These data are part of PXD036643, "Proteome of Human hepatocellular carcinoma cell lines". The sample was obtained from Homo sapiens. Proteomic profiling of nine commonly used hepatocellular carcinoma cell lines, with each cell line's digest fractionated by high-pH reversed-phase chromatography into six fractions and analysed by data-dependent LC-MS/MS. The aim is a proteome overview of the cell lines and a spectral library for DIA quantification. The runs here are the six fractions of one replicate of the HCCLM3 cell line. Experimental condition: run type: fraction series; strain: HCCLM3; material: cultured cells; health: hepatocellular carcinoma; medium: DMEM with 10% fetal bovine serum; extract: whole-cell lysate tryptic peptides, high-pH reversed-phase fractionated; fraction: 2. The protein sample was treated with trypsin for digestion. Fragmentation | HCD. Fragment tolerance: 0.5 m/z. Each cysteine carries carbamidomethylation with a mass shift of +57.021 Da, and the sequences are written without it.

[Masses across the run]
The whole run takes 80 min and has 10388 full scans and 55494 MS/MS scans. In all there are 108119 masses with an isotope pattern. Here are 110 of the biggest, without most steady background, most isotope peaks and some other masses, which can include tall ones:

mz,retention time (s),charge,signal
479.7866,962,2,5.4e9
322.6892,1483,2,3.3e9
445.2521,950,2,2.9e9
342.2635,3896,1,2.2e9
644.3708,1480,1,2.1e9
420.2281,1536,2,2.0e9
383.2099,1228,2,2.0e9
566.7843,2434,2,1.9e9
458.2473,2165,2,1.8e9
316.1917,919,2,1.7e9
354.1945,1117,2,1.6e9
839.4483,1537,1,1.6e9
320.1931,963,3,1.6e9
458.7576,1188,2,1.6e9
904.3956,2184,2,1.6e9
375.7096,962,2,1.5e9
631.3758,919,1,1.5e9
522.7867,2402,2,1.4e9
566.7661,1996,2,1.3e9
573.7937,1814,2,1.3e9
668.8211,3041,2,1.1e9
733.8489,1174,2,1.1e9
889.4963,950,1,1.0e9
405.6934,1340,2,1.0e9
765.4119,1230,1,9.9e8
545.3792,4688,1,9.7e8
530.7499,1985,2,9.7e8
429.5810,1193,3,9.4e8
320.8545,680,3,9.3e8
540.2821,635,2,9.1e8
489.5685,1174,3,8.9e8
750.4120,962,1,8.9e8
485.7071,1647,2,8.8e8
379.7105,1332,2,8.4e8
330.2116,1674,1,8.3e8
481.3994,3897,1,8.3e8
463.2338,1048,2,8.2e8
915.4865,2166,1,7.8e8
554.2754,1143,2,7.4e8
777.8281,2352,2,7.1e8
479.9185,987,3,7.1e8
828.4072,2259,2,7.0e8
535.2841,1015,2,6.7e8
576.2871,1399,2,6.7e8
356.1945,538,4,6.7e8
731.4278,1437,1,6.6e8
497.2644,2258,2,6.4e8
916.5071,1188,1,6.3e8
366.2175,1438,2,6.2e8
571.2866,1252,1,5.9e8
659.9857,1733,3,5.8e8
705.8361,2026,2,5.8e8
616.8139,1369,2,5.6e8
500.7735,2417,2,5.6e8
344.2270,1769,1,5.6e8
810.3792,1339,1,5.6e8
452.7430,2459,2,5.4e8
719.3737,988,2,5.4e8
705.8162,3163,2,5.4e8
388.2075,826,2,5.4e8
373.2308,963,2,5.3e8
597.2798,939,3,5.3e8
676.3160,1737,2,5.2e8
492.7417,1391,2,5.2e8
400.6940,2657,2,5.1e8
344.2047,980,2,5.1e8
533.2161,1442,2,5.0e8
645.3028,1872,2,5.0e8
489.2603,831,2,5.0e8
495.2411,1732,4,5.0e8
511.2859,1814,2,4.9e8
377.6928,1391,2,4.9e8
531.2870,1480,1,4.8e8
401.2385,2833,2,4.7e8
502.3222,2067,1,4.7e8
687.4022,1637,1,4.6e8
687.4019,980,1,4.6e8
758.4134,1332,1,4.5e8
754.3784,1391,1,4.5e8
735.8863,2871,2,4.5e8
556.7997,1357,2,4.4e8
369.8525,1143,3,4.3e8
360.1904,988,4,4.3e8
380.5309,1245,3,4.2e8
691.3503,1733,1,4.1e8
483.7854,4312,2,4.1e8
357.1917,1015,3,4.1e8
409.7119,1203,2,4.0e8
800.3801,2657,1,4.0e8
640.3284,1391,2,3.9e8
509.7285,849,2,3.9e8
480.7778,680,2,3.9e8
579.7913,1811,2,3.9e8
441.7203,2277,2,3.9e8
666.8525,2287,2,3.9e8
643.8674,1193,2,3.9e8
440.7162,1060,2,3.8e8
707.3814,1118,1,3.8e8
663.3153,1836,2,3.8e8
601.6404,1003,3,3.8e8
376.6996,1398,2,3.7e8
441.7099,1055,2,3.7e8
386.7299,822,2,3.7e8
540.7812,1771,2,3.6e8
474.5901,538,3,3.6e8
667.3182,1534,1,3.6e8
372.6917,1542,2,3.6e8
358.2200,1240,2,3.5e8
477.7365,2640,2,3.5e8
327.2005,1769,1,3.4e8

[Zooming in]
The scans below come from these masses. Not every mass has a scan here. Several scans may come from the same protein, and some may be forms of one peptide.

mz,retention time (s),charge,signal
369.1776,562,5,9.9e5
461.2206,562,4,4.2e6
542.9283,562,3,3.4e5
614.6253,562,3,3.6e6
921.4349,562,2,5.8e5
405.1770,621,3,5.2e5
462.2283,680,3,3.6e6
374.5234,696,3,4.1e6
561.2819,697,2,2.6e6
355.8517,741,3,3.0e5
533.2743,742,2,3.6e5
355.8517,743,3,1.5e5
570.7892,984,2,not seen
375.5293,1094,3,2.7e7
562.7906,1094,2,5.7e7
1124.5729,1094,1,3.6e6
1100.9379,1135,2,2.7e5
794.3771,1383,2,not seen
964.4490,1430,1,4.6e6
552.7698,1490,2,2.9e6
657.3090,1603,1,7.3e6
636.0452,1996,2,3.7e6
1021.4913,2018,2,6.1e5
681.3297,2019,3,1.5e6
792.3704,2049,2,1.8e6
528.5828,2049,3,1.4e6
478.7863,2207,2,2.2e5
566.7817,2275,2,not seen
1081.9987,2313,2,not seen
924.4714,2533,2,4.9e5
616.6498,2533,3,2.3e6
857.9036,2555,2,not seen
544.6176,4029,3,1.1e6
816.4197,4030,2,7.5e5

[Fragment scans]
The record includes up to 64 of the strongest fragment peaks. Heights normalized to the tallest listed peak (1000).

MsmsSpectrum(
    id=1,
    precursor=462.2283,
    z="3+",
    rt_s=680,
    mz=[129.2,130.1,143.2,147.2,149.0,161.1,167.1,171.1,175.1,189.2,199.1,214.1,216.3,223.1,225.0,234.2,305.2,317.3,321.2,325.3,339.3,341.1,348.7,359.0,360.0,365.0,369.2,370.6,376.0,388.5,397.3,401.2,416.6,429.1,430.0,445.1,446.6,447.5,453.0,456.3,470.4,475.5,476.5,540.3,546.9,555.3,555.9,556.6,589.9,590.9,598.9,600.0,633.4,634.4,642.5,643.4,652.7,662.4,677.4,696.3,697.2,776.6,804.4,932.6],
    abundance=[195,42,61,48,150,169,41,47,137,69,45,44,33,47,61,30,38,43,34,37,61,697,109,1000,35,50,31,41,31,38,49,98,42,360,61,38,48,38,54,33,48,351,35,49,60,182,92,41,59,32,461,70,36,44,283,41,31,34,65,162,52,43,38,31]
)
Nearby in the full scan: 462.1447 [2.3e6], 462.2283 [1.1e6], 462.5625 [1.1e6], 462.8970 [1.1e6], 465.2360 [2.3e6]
Possible peptides:
  TSSCGVVHRPER	high
Source protein: BLOC-1-related complex subunit 6 (BORCS6, Q96GS4)
Peak assignments:
mz,ion
161.1,a2
171.1,b2-H2O
175.1,y1
189.2,b2
397.3,y6²⁺
401.2,y3
475.5,y8²⁺
555.3,y9²⁺
598.9,y10²⁺
642.5,y11²⁺

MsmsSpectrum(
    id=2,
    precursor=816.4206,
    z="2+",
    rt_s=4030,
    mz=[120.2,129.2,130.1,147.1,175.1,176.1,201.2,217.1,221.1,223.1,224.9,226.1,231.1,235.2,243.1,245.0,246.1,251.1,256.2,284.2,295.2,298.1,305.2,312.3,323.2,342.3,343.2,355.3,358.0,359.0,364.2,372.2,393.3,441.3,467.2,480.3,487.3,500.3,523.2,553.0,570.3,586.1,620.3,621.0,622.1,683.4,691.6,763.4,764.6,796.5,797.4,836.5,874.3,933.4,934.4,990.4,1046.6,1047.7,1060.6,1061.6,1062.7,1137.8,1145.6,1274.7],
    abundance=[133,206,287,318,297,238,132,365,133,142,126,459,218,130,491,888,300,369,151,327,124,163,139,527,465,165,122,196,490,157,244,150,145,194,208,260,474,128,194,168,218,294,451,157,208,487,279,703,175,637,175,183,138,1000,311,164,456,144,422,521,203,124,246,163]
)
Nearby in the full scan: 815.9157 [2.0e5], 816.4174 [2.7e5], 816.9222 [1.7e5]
Possible peptides:
  DELEVIHLIEEHR	high
Source protein: RNA-binding protein RO60 (RO60, P10155)
Peak assignments:
mz,ion
175.1,y1
217.1,a2
245.0,b2
295.2,y2-NH3
312.3,y2
358.0,b3
359.0,b3 isotope
441.3,y3
467.2,y7²⁺
487.3,b4
570.3,y4
586.1,b5
683.4,y5
796.5,y6
797.4,y6 isotope
836.5,b7
933.4,y7
934.4,y7 isotope
1046.6,y8
1047.7,y8 isotope
1145.6,y9
1274.7,y10

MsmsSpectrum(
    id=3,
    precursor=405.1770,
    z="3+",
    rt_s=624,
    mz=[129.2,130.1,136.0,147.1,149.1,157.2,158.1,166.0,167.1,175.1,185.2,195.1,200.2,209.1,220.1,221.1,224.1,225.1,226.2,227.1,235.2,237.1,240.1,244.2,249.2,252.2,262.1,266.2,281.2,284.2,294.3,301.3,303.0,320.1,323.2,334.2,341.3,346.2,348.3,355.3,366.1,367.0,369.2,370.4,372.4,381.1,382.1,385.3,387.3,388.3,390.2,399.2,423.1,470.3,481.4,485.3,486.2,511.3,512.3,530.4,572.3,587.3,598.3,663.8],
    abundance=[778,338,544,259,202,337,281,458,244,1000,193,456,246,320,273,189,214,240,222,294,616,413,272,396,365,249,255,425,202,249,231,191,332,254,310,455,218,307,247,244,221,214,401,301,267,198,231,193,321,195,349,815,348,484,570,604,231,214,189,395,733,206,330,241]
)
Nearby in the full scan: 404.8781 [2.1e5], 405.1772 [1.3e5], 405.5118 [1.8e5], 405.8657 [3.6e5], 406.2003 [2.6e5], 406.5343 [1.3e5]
Possible peptides: no confident match

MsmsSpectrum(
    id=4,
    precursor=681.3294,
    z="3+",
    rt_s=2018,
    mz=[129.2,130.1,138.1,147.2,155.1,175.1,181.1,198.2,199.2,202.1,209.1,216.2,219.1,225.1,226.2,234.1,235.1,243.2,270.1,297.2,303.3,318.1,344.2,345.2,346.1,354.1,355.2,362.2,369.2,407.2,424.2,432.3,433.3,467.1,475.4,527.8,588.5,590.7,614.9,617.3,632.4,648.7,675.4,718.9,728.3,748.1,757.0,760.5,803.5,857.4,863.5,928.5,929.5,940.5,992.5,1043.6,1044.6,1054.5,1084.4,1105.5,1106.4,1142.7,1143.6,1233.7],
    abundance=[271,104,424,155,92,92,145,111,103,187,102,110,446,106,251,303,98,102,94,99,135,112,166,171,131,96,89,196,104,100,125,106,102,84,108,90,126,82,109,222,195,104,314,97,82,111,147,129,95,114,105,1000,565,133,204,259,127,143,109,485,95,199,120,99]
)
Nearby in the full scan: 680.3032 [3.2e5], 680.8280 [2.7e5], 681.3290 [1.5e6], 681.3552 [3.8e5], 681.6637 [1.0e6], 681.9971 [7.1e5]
Possible peptides:
  QNESATDEINHQSLIQSK	high
Source protein: Serine protease FAM111B (FAM111B, Q6SJ93)
Peak assignments:
mz,ion
147.2,y1
216.2,y2-H2O
225.1,b2-H2O
234.1,y2
243.2,b2
344.2,a3 or y3-H2O
345.2,y3-NH3
354.1,b3-H2O
362.2,y3
475.4,y4
527.8,y9²⁺
588.5,y5
675.4,y6
718.9,b13-H2O²⁺
757.0,y13²⁺
803.5,y7
857.4,b8-H2O
940.5,y8
1054.5,y9
1084.4,b10-H2O

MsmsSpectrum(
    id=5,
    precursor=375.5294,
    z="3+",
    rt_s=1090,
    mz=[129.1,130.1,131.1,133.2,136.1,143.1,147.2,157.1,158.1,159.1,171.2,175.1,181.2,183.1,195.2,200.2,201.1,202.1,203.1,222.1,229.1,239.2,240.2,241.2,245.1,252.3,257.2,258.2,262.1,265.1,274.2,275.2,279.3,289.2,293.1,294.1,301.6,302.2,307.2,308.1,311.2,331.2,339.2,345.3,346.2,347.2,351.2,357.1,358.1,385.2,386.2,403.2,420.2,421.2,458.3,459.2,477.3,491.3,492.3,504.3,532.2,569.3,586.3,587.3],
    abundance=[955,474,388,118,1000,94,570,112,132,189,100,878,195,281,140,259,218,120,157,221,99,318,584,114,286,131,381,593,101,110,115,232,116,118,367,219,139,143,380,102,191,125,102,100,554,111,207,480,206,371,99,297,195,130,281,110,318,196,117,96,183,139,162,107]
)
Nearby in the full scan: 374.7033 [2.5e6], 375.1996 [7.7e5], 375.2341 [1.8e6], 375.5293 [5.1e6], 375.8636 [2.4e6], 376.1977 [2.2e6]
Possible peptides:
  QKYEVMAQK	high
Source protein: Keratin, type I cytoskeletal 20 (KRT20, P35900) (or a close relative)
Peak assignments:
mz,ion
129.1,y1-H2O or b2²⁺
136.1,imm(Y)
147.2,y1
229.1,a2
239.2,y4²⁺ or b2-H2O
257.2,b2
275.2,y2
346.2,y3
420.2,b3
477.3,y4

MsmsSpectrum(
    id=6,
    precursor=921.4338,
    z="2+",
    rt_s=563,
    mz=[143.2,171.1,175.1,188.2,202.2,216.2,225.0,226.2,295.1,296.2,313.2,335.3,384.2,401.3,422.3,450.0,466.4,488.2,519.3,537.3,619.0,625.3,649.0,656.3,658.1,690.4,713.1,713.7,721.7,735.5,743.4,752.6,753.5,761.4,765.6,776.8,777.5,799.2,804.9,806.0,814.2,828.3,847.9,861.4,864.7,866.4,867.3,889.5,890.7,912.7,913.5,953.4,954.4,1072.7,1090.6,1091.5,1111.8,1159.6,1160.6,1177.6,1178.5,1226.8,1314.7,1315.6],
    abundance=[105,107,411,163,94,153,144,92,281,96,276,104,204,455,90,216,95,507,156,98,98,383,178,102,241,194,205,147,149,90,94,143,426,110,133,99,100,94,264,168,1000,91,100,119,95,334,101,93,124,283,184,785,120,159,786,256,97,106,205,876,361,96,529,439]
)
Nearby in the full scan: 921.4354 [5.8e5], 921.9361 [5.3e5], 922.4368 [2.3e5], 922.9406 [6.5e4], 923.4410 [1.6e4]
Possible peptides:
  NTPSQHSHSIQHSPER	high
Source protein: Bcl-2-associated transcription factor 1 (BCLAF1, Q9NYF8)
Peak assignments:
mz,ion
175.1,y1
188.2,a2
216.2,b2
295.1,b3-H2O
313.2,b3
384.2,y3-NH3
401.3,y3
488.2,y4
625.3,y5
658.1,y11²⁺
753.5,y6
765.6,y13²⁺
814.2,y14²⁺
861.4,a8
864.7,y15²⁺
866.4,y7
867.3,y7 isotope
889.5,b8
912.7,precursor-H2O²⁺
953.4,y8
954.4,y8 isotope
1090.6,y9
1091.5,y9 isotope
1159.6,y10-H2O
1160.6,y10-NH3
1177.6,y10
1178.5,y10 isotope
1314.7,y11
1315.6,y11 isotope

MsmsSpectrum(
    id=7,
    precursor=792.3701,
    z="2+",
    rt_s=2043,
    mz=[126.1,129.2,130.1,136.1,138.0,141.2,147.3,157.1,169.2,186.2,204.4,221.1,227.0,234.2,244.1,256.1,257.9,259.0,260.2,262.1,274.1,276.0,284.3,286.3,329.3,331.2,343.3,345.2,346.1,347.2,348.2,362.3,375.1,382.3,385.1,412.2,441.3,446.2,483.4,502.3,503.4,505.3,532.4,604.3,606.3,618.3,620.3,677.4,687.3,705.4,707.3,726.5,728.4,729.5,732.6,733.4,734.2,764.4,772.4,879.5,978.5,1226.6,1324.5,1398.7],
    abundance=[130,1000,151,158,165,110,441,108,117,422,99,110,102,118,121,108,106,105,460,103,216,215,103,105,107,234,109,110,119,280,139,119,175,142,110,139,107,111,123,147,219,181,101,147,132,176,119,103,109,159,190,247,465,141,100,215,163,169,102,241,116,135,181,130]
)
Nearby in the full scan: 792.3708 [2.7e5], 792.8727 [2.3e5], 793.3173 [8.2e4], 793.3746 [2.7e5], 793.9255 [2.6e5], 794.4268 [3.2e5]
Possible peptides:
  GKGDTFVDCTGADIK	high
Source protein: SHC SH2 domain-binding protein 1 (SHCBP1, Q8NEM2)
Peak assignments:
mz,ion
129.2,y1-H2O
147.3,y1
169.2,b2-NH3
186.2,b2
260.2,y2
375.1,y3
441.3,b5-H2O
446.2,y4
503.4,y5
604.3,y6
606.3,b6
687.3,b7-H2O
705.4,b7
764.4,y7
879.5,y8
978.5,y9
1226.6,y11
1324.5,b13
1398.7,y13

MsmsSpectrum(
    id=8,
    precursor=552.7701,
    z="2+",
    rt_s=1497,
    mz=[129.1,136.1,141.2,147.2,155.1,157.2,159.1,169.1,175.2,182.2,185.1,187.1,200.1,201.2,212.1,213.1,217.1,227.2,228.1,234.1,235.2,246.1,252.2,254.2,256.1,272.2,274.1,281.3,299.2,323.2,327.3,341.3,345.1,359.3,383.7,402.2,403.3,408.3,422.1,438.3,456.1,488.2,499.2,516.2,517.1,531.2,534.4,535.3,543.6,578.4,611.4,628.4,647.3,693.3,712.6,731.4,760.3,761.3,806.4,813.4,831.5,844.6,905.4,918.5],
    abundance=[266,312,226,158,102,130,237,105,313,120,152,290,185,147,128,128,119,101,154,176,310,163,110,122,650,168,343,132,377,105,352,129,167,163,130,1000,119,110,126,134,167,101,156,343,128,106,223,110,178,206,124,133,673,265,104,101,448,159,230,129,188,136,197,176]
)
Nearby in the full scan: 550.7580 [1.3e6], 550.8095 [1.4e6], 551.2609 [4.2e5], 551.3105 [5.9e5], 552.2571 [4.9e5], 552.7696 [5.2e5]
Possible peptides:
  ADSAIMNPASK	high
Source protein: Clathrin heavy chain 1 (CLTC, Q00610)
Peak assignments:
mz,ion
129.1,y1-H2O
147.2,y1
159.1,a2
169.1,b2-H2O
187.1,b2
217.1,y2-NH3
234.1,y2
246.1,a3
256.1,b3-H2O
274.1,b3
345.1,b4
402.2,y4
403.3,y4 isotope
516.2,y5
517.1,y5 isotope
647.3,y6
760.3,y7
761.3,y7 isotope
831.5,y8
918.5,y9

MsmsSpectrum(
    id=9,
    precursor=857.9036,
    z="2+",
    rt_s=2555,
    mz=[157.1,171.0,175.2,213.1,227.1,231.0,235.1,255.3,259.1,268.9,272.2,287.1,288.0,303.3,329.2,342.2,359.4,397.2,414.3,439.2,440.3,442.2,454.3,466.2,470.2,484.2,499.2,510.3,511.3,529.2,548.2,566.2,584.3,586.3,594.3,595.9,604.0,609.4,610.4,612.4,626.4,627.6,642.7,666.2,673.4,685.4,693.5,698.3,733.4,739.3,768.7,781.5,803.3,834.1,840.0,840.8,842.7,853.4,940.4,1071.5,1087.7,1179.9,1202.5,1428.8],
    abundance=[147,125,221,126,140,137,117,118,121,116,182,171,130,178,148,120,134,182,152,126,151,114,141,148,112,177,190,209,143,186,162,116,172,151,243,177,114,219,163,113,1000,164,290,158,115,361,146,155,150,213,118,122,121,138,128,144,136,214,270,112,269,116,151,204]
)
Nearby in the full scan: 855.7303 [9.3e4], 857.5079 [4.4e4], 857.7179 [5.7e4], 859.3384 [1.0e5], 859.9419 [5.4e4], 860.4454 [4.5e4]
Possible peptides:
  GGATPEDFSNLPPEQR	high
Source protein: Isoform 2 of Formin-binding protein 1 (FNBP1, Q96RU3-2)
Peak assignments:
mz,ion
157.1,y1-H2O
175.2,y1
259.1,a4
287.1,b4
303.3,y2
414.3,y3-H2O
529.2,y4
609.4,y5-NH3
626.4,y5
627.6,y5 isotope
739.3,y6
853.4,y7
940.4,y8
1071.5,b11-H2O
1087.7,y9
1202.5,y10
1428.8,y12

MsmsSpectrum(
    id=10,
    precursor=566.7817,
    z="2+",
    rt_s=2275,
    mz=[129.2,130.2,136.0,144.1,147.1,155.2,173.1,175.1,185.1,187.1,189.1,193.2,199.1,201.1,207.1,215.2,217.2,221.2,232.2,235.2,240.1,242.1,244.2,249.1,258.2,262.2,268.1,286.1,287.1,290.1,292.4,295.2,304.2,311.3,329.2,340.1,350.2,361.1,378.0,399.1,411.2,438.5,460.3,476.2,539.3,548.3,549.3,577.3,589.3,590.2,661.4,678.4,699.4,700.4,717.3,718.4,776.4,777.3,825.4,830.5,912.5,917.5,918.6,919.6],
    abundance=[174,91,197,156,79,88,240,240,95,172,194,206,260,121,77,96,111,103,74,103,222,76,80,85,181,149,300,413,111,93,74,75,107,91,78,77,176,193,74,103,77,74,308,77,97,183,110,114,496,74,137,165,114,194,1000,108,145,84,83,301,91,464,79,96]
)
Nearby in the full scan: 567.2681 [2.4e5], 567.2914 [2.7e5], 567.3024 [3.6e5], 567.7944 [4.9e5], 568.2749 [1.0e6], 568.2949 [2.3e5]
Possible peptides:
  GSLVDIGSGDGR	fairly high
Source protein: ATP synthase subunit C lysine N-methyltransferase (ATPSCKMT, Q6P4H8)
Peak assignments:
mz,ion
175.1,y1
215.2,y2-NH3
232.2,y2
240.1,b3-H2O
258.2,b3
438.5,y9²⁺
548.3,y6
661.4,y7
776.4,y8
777.3,y8 isotope

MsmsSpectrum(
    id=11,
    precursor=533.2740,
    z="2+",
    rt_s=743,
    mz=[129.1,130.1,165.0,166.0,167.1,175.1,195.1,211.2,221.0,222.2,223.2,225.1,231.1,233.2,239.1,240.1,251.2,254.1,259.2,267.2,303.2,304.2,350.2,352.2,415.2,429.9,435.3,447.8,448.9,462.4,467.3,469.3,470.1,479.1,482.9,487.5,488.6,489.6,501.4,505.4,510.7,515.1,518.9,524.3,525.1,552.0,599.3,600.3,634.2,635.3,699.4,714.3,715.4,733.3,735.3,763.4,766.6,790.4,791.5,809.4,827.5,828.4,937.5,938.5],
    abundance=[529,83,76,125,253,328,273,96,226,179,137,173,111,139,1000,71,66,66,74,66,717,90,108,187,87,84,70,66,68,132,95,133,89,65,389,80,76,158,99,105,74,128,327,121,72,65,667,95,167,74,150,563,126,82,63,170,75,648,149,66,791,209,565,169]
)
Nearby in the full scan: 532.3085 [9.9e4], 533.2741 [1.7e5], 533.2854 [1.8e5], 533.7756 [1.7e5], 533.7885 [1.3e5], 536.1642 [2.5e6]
Possible peptides:
  THIDHSLSR	high
Source protein: Methionine--tRNA ligase, cytoplasmic (MARS1, P56192)
Peak assignments:
mz,ion
175.1,y1
211.2,a2
221.0,b2-H2O
239.1,b2
352.2,b3
462.4,y4
467.3,b4
482.9,y8²⁺
524.3,precursor-H2O²⁺
599.3,y5
600.3,y5 isotope
714.3,y6
715.4,y6 isotope
809.4,y7-H2O
827.5,y7
828.4,y7 isotope

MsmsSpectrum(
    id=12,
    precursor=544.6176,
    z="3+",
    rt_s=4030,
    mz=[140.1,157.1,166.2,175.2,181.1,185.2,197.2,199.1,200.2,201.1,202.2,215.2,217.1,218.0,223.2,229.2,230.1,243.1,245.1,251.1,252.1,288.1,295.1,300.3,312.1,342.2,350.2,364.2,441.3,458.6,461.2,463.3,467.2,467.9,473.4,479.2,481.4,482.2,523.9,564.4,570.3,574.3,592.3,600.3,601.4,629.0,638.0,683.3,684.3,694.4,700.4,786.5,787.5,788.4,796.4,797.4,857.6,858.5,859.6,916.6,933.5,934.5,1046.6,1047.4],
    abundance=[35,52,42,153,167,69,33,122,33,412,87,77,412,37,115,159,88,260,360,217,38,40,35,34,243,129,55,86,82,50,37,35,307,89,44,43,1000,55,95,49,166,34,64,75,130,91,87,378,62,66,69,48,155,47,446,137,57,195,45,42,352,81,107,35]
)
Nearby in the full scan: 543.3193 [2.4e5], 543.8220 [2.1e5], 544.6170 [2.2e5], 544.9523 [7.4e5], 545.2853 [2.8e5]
The same neutral mass as scan 2, in a different charge state and at about the same time. Shared peaks include that scan's y2, y3, y4, y5, y6, y7, y7²⁺ and y8.
Possible peptides:
  DELEVIHLIEEHR	high
Source protein: RNA-binding protein RO60 (RO60, P10155)
Peak assignments:
mz,ion
175.2,y1
217.1,a2
245.1,b2
295.1,y2-NH3
312.1,y2
342.2,y5²⁺
350.2,b6²⁺
441.3,y3
467.2,y7²⁺
523.9,y8²⁺
564.4,y9-H2O²⁺
570.3,y4
629.0,y10-H2O²⁺
638.0,y10²⁺
683.3,y5
684.3,y5 isotope
694.4,y11²⁺
796.4,y6
797.4,y6 isotope
933.5,y7
934.5,y7 isotope
1046.6,y8
1047.4,y8 isotope

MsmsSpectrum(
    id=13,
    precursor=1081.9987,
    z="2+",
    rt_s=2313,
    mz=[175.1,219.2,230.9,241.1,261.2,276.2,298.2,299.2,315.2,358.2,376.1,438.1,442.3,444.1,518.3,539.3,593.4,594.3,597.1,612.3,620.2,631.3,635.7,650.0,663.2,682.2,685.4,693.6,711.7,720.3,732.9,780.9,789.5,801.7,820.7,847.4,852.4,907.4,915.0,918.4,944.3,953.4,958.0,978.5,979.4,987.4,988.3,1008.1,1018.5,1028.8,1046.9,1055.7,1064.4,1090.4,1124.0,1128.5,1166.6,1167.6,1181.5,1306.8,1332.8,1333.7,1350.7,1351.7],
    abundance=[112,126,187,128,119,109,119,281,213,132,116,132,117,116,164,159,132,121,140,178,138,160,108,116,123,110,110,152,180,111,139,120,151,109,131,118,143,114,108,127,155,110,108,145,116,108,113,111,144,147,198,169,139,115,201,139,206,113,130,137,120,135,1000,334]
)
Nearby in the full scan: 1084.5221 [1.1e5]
Possible peptides:
  EEGQLQQPSTSASEGGGLMTR	high
Source protein: Probable E3 ubiquitin-protein ligase HERC1 (HERC1, Q15751)
Peak assignments:
mz,ion
175.1,y1
241.1,b2-H2O
276.2,y2
298.2,b3-H2O
444.1,b4
539.3,b5-H2O
685.4,b6
907.4,y9
978.5,y10
979.4,y10 isotope
1166.6,y12
1333.7,y14-NH3
1350.7,y14
1351.7,y14 isotope

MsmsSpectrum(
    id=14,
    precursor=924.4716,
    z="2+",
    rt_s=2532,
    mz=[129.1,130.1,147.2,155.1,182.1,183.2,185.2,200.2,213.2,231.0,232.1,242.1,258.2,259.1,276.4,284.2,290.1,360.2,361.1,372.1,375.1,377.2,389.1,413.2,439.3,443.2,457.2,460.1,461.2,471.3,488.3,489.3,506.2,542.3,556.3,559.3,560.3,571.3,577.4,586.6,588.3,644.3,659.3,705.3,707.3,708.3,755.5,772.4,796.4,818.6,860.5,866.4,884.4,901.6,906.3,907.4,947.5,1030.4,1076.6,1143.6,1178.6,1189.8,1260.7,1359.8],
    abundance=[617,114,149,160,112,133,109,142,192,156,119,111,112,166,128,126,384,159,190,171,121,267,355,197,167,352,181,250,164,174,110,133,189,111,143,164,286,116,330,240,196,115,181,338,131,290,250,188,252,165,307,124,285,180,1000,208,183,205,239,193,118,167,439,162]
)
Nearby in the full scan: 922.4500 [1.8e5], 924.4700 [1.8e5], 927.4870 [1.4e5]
Possible peptides:
  KACEVALEEIKAETEK	high
Source protein: Brefeldin A-inhibited guanine nucleotide-exchange protein 1 (ARFGEF1, Q9Y6D6)
Peak assignments:
mz,ion
129.1,y1-H2O
147.2,y1
182.1,b2-H2O
183.2,b2-NH3
200.2,b2
258.2,y2-H2O
259.1,y2-NH3
360.2,b3
377.2,y3
488.3,y4-H2O
489.3,b4
506.2,y4
559.3,y5-H2O
560.3,a5
571.3,b5-NH3
577.4,y5
588.3,b5
659.3,b6
705.3,y6
755.5,b7-NH3
772.4,b7
860.5,y15²⁺
884.4,b8-NH3
901.6,b8
947.5,y8
1030.4,b9
1076.6,y9
1143.6,b10
1260.7,y11
1359.8,y12

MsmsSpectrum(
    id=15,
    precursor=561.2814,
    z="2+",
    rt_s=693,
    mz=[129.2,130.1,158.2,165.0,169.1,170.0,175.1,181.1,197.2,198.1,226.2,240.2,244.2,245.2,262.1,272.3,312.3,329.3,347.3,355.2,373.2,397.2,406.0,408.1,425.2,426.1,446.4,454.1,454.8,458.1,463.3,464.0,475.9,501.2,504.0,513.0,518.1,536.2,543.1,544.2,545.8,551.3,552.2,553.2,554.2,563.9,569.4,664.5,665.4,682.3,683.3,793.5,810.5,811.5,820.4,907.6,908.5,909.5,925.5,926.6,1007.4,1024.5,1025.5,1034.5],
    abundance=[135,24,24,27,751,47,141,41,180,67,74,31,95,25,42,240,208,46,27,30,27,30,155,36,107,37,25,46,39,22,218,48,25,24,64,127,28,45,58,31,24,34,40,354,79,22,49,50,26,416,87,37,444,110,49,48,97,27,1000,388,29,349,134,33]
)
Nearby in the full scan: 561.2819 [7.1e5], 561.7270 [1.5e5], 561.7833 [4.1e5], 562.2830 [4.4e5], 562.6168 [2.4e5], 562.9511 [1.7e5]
Possible peptides:
  PVDKEQYSR	high
Source protein: RNA-binding protein 47 (RBM47, A0AV96)
Peak assignments:
mz,ion
158.2,y1-NH3
169.1,a2
175.1,y1
197.2,b2
244.2,y2-H2O
262.1,y2
312.3,b3
406.0,y6²⁺
425.2,y3
426.1,y3 isotope
463.3,y7²⁺
513.0,y8²⁺
551.3,b5-H2O
553.2,y4
554.2,y4 isotope
569.4,b5
682.3,y5
683.3,y5 isotope
810.5,y6
811.5,y6 isotope
908.5,y7-NH3
909.5,y7-NH3 isotope
925.5,y7
926.6,y7 isotope
1007.4,y8-NH3
1024.5,y8
1025.5,y8 isotope

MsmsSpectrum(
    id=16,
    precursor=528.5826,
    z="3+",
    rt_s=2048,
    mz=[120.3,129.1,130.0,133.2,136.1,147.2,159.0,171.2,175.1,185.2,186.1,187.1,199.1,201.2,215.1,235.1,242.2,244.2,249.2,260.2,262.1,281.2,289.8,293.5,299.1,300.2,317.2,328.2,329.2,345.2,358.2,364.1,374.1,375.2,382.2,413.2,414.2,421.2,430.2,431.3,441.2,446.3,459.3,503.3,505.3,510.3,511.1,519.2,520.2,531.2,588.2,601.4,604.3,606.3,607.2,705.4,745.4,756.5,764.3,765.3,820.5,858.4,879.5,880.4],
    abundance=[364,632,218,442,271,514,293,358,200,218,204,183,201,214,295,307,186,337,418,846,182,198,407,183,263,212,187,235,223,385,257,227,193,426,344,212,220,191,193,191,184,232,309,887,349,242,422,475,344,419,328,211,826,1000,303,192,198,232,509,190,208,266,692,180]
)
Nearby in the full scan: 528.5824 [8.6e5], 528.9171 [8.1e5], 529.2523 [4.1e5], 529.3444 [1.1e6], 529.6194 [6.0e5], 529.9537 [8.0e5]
The same neutral mass as scan 7, in a different charge state and at about the same time. Shared peaks include scan 7's y1, y2, y3, y4, y5, y6, y7 and y8.
Possible peptides:
  GKGDTFVDCTGADIK	high
Source protein: SHC SH2 domain-binding protein 1 (SHCBP1, Q8NEM2)
Peak assignments:
mz,ion
120.3,imm(F)
129.1,y1-H2O
147.2,y1
242.2,y2-H2O
260.2,y2
358.2,b4 or y3-NH3
375.2,y3
441.2,b5-H2O
446.3,y4
459.3,b5
503.3,y5
604.3,y6
606.3,b6
607.2,b6 isotope
705.4,b7
764.3,y7
765.3,y7 isotope
820.5,b8
879.5,y8
880.4,y8 isotope

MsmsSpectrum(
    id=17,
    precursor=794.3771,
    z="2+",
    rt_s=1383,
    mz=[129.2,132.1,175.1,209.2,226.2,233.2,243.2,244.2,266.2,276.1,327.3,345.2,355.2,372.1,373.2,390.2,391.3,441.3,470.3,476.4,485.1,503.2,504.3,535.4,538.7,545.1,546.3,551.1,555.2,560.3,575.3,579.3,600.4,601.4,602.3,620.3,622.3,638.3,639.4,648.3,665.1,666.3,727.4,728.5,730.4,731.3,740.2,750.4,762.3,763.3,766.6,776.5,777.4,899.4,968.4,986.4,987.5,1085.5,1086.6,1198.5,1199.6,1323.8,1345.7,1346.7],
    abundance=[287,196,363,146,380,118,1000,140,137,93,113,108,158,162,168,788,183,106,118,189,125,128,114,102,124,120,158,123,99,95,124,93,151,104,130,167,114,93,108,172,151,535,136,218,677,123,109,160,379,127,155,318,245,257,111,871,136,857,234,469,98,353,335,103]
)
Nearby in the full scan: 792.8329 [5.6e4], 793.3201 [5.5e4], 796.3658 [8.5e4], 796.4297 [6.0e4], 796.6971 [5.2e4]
Possible peptides:
  NQFIVSHSENQER	high
Source protein: Exophilin-5 (EXPH5, Q8NEV8)
Peak assignments:
mz,ion
175.1,y1
226.2,b2-NH3
243.2,b2
372.1,b3-H2O
373.2,b3-NH3
390.2,b3
391.3,b3 isotope
503.2,b4
546.3,y4
602.3,b5
762.3,y6
763.3,y6 isotope
899.4,y7
968.4,y8-H2O
986.4,y8
987.5,y8 isotope
1085.5,y9
1086.6,y9 isotope
1198.5,y10
1199.6,y10 isotope
1345.7,y11
1346.7,y11 isotope

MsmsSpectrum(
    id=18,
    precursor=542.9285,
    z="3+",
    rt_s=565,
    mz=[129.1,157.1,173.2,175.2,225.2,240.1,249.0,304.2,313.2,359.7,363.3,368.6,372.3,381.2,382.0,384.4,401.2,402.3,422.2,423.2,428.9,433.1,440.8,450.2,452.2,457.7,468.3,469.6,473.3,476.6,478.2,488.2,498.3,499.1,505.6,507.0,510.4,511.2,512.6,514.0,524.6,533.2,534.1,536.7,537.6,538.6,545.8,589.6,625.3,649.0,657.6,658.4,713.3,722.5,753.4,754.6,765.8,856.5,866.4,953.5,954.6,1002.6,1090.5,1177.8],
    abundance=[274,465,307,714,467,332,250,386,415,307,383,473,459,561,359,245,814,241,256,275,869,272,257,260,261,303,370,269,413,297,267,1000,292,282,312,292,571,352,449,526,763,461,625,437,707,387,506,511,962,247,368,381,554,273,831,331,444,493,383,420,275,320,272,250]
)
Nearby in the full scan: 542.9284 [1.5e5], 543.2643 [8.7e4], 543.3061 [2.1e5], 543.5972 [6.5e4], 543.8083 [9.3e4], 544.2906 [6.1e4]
Compared with scan 6, the neutral mass is about 215.09 Da lighter. The two peak together, so the shorter may have broken off the longer in the ion source. The peaks in common include scan 6's y4, y5, y6, y7, y8, y9, y11²⁺ and y13²⁺.
Possible peptides:
  PSQHSHSIQHSPER	high
Source protein: Bcl-2-associated transcription factor 1 (BCLAF1, Q9NYF8)
Peak assignments:
mz,ion
157.1,a2 or y1-H2O
175.2,y1
304.2,y2
313.2,b3
381.2,b7²⁺
401.2,y3
402.3,y3 isotope
422.2,a4
450.2,b4
488.2,y4
545.8,y9²⁺
589.6,y10²⁺
625.3,y5
649.0,y11-H2O²⁺
657.6,y11²⁺
753.4,y6
754.6,y6 isotope
765.8,y13²⁺
866.4,y7
953.5,y8
954.6,y8 isotope
1002.6,b9
1090.5,y9

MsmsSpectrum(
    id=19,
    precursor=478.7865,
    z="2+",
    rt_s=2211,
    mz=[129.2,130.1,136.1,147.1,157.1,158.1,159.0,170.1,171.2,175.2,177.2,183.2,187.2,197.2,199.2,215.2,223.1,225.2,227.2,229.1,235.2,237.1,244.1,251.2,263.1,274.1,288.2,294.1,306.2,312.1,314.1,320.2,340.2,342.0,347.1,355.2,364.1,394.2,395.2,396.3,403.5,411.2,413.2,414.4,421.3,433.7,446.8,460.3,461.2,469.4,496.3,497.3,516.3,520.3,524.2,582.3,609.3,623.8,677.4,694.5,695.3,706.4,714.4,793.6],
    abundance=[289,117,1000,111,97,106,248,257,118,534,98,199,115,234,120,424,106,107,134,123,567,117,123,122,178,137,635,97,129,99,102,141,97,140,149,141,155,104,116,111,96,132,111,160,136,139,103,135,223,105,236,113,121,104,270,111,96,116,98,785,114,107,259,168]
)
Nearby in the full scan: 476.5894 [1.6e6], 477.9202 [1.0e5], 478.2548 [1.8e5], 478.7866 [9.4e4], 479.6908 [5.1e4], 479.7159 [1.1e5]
Possible peptides:
  YVGILHVR	high
Source protein: LEM domain-containing protein 2 (LEMD2, Q8NC56)
Peak assignments:
mz,ion
157.1,y1-H2O
158.1,y1-NH3
175.2,y1
235.2,a2
263.1,b2
274.1,y2
320.2,b3
411.2,y3
524.2,y4
694.5,y6
695.3,y6 isotope
793.6,y7

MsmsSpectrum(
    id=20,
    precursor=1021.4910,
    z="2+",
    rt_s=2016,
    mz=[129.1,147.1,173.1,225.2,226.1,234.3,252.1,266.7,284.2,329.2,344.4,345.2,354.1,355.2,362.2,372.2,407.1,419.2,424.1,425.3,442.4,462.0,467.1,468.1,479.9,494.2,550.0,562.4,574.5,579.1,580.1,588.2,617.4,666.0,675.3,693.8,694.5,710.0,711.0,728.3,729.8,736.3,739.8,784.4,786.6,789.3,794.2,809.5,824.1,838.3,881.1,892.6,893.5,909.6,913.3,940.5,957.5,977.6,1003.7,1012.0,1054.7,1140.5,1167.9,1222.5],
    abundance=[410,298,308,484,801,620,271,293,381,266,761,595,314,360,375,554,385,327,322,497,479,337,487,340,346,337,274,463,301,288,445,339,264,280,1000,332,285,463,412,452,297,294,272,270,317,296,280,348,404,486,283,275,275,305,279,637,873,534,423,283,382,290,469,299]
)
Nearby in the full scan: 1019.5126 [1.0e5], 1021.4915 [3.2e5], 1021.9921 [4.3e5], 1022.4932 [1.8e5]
The same neutral mass as scan 4, in a different charge state and at about the same time. Recurring here: scan 4's y1, y2, y3, y5, y6, y8 and y9.
Possible peptides:
  QNESATDEINHQSLIQSK	high
Source protein: Serine protease FAM111B (FAM111B, Q6SJ93)
Peak assignments:
mz,ion
129.1,y1-H2O
147.1,y1
225.2,b2-H2O
226.1,b2-NH3
234.3,y2
354.1,b3-H2O
355.2,b3-NH3
362.2,y3
372.2,b3
588.2,y5
675.3,y6
784.4,b14²⁺
940.5,y8
957.5,y17²⁺
1054.7,y9
1167.9,y10
1222.5,b11-NH3

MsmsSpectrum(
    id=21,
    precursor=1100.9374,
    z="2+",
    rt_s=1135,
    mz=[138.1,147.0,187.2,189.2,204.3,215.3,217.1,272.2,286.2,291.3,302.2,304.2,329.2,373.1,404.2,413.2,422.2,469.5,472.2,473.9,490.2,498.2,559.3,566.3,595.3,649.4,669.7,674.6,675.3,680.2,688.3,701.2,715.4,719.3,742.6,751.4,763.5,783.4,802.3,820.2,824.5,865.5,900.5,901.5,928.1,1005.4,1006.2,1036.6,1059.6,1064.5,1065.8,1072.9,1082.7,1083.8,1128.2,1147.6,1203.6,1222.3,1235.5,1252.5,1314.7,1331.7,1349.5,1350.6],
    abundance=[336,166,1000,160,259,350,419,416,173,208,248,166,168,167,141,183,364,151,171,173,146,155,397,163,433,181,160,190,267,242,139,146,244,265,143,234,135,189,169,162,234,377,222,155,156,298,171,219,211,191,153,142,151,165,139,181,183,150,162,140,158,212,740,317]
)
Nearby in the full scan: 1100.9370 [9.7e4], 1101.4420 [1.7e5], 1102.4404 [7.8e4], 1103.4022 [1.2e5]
Possible peptides:
  TISESSSCPSCGQTCHMSGK	high
Source protein: Proline-rich protein 11 (PRR11, Q96HE9)
Peak assignments:
mz,ion
147.0,y1
187.2,a2
204.3,y2
215.3,b2
291.3,y3
302.2,b3
404.2,y4-H2O
413.2,b4-H2O
422.2,y4
490.2,a5
559.3,y5
675.3,y12²⁺ or b7-NH3
719.3,y6
802.3,y7-H2O
820.2,y7
824.5,a8
1005.4,y9
1006.2,y9 isotope
1036.6,b10
1235.5,b12-H2O or y11-NH3
1252.5,y11
1331.7,y12-H2O
1349.5,y12
1350.6,y12 isotope

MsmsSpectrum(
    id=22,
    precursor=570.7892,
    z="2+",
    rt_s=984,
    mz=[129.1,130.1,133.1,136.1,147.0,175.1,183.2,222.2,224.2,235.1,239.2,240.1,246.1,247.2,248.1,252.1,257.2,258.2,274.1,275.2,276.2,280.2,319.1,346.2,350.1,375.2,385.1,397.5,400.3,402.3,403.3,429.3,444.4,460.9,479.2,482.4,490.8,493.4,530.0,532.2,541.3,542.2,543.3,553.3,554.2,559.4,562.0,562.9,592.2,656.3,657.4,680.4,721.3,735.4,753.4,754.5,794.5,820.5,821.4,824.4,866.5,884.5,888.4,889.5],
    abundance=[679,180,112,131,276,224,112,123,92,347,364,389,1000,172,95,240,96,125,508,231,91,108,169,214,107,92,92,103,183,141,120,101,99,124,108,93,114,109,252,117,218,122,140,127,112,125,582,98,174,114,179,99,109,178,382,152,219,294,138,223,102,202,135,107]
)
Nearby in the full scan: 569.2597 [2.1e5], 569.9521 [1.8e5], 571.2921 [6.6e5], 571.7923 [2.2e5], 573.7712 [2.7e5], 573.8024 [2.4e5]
Relative to scan 5, the neutral mass is about 16.00 Da heavier. The peaks in common include that scan's b2, y1, y2 and y3. Moved by the same mass: scan 5's y4 to 493.4.
Possible peptides:
  QKYEVM[Oxidation]AQK	high
Source protein: Keratin, type I cytoskeletal 20 (KRT20, P35900) (or a close relative)
Peak assignments:
mz,ion
129.1,y1-H2O
136.1,imm(Y)
147.0,y1
239.2,b2-H2O
240.1,b2-NH3
257.2,b2
275.2,y2
346.2,y3
402.3,b3-H2O
493.4,y4
532.2,b4-NH3
562.0,precursor-H2O²⁺
592.2,y5
721.3,y6
866.5,b7
884.5,y7

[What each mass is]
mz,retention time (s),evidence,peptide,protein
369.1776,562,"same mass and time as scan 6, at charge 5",NTPSQHSHSIQHSPER,BCLAF1
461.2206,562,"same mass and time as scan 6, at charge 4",NTPSQHSHSIQHSPER,BCLAF1
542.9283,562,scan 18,PSQHSHSIQHSPER,BCLAF1
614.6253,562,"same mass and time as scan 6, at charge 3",NTPSQHSHSIQHSPER,BCLAF1
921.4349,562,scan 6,NTPSQHSHSIQHSPER,BCLAF1
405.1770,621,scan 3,unassigned,-
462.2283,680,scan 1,TSSCGVVHRPER,BORCS6
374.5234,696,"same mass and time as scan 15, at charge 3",PVDKEQYSR,RBM47
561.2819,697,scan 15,PVDKEQYSR,RBM47
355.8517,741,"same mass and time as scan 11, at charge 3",THIDHSLSR,MARS1
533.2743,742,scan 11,THIDHSLSR,MARS1
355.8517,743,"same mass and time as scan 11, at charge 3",THIDHSLSR,MARS1
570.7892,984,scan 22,QKYEVM[Oxidation]AQK,KRT20 (or a close relative)
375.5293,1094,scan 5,QKYEVMAQK,KRT20 (or a close relative)
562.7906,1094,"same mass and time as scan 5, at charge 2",QKYEVMAQK,KRT20 (or a close relative)
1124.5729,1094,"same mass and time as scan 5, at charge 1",QKYEVMAQK,KRT20 (or a close relative)
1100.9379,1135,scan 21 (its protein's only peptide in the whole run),TISESSSCPSCGQTCHMSGK,PRR11 (rests on one peptide)
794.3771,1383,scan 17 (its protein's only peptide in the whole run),NQFIVSHSENQER,EXPH5 (rests on one peptide)
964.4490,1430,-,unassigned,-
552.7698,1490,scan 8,ADSAIMNPASK,CLTC
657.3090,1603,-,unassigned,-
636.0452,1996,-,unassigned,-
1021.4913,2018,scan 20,QNESATDEINHQSLIQSK,FAM111B
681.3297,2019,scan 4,QNESATDEINHQSLIQSK,FAM111B
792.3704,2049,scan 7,GKGDTFVDCTGADIK,SHCBP1
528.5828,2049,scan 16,GKGDTFVDCTGADIK,SHCBP1
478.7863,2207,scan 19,YVGILHVR,LEMD2
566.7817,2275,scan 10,GSLVDIGSGDGR,ATPSCKMT
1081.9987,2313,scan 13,EEGQLQQPSTSASEGGGLMTR,HERC1
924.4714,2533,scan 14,KACEVALEEIKAETEK,ARFGEF1
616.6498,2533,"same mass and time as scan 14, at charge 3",KACEVALEEIKAETEK,ARFGEF1
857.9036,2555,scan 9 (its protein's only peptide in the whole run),GGATPEDFSNLPPEQR,FNBP1 (rests on one peptide)
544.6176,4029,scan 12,DELEVIHLIEEHR,RO60
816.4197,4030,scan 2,DELEVIHLIEEHR,RO60

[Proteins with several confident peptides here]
- Scans 6 and 18: 2 peptides of Bcl-2-associated transcription factor 1 (BCLAF1, Q9NYF8). These scans cover residues 256-271 of its 920 residues.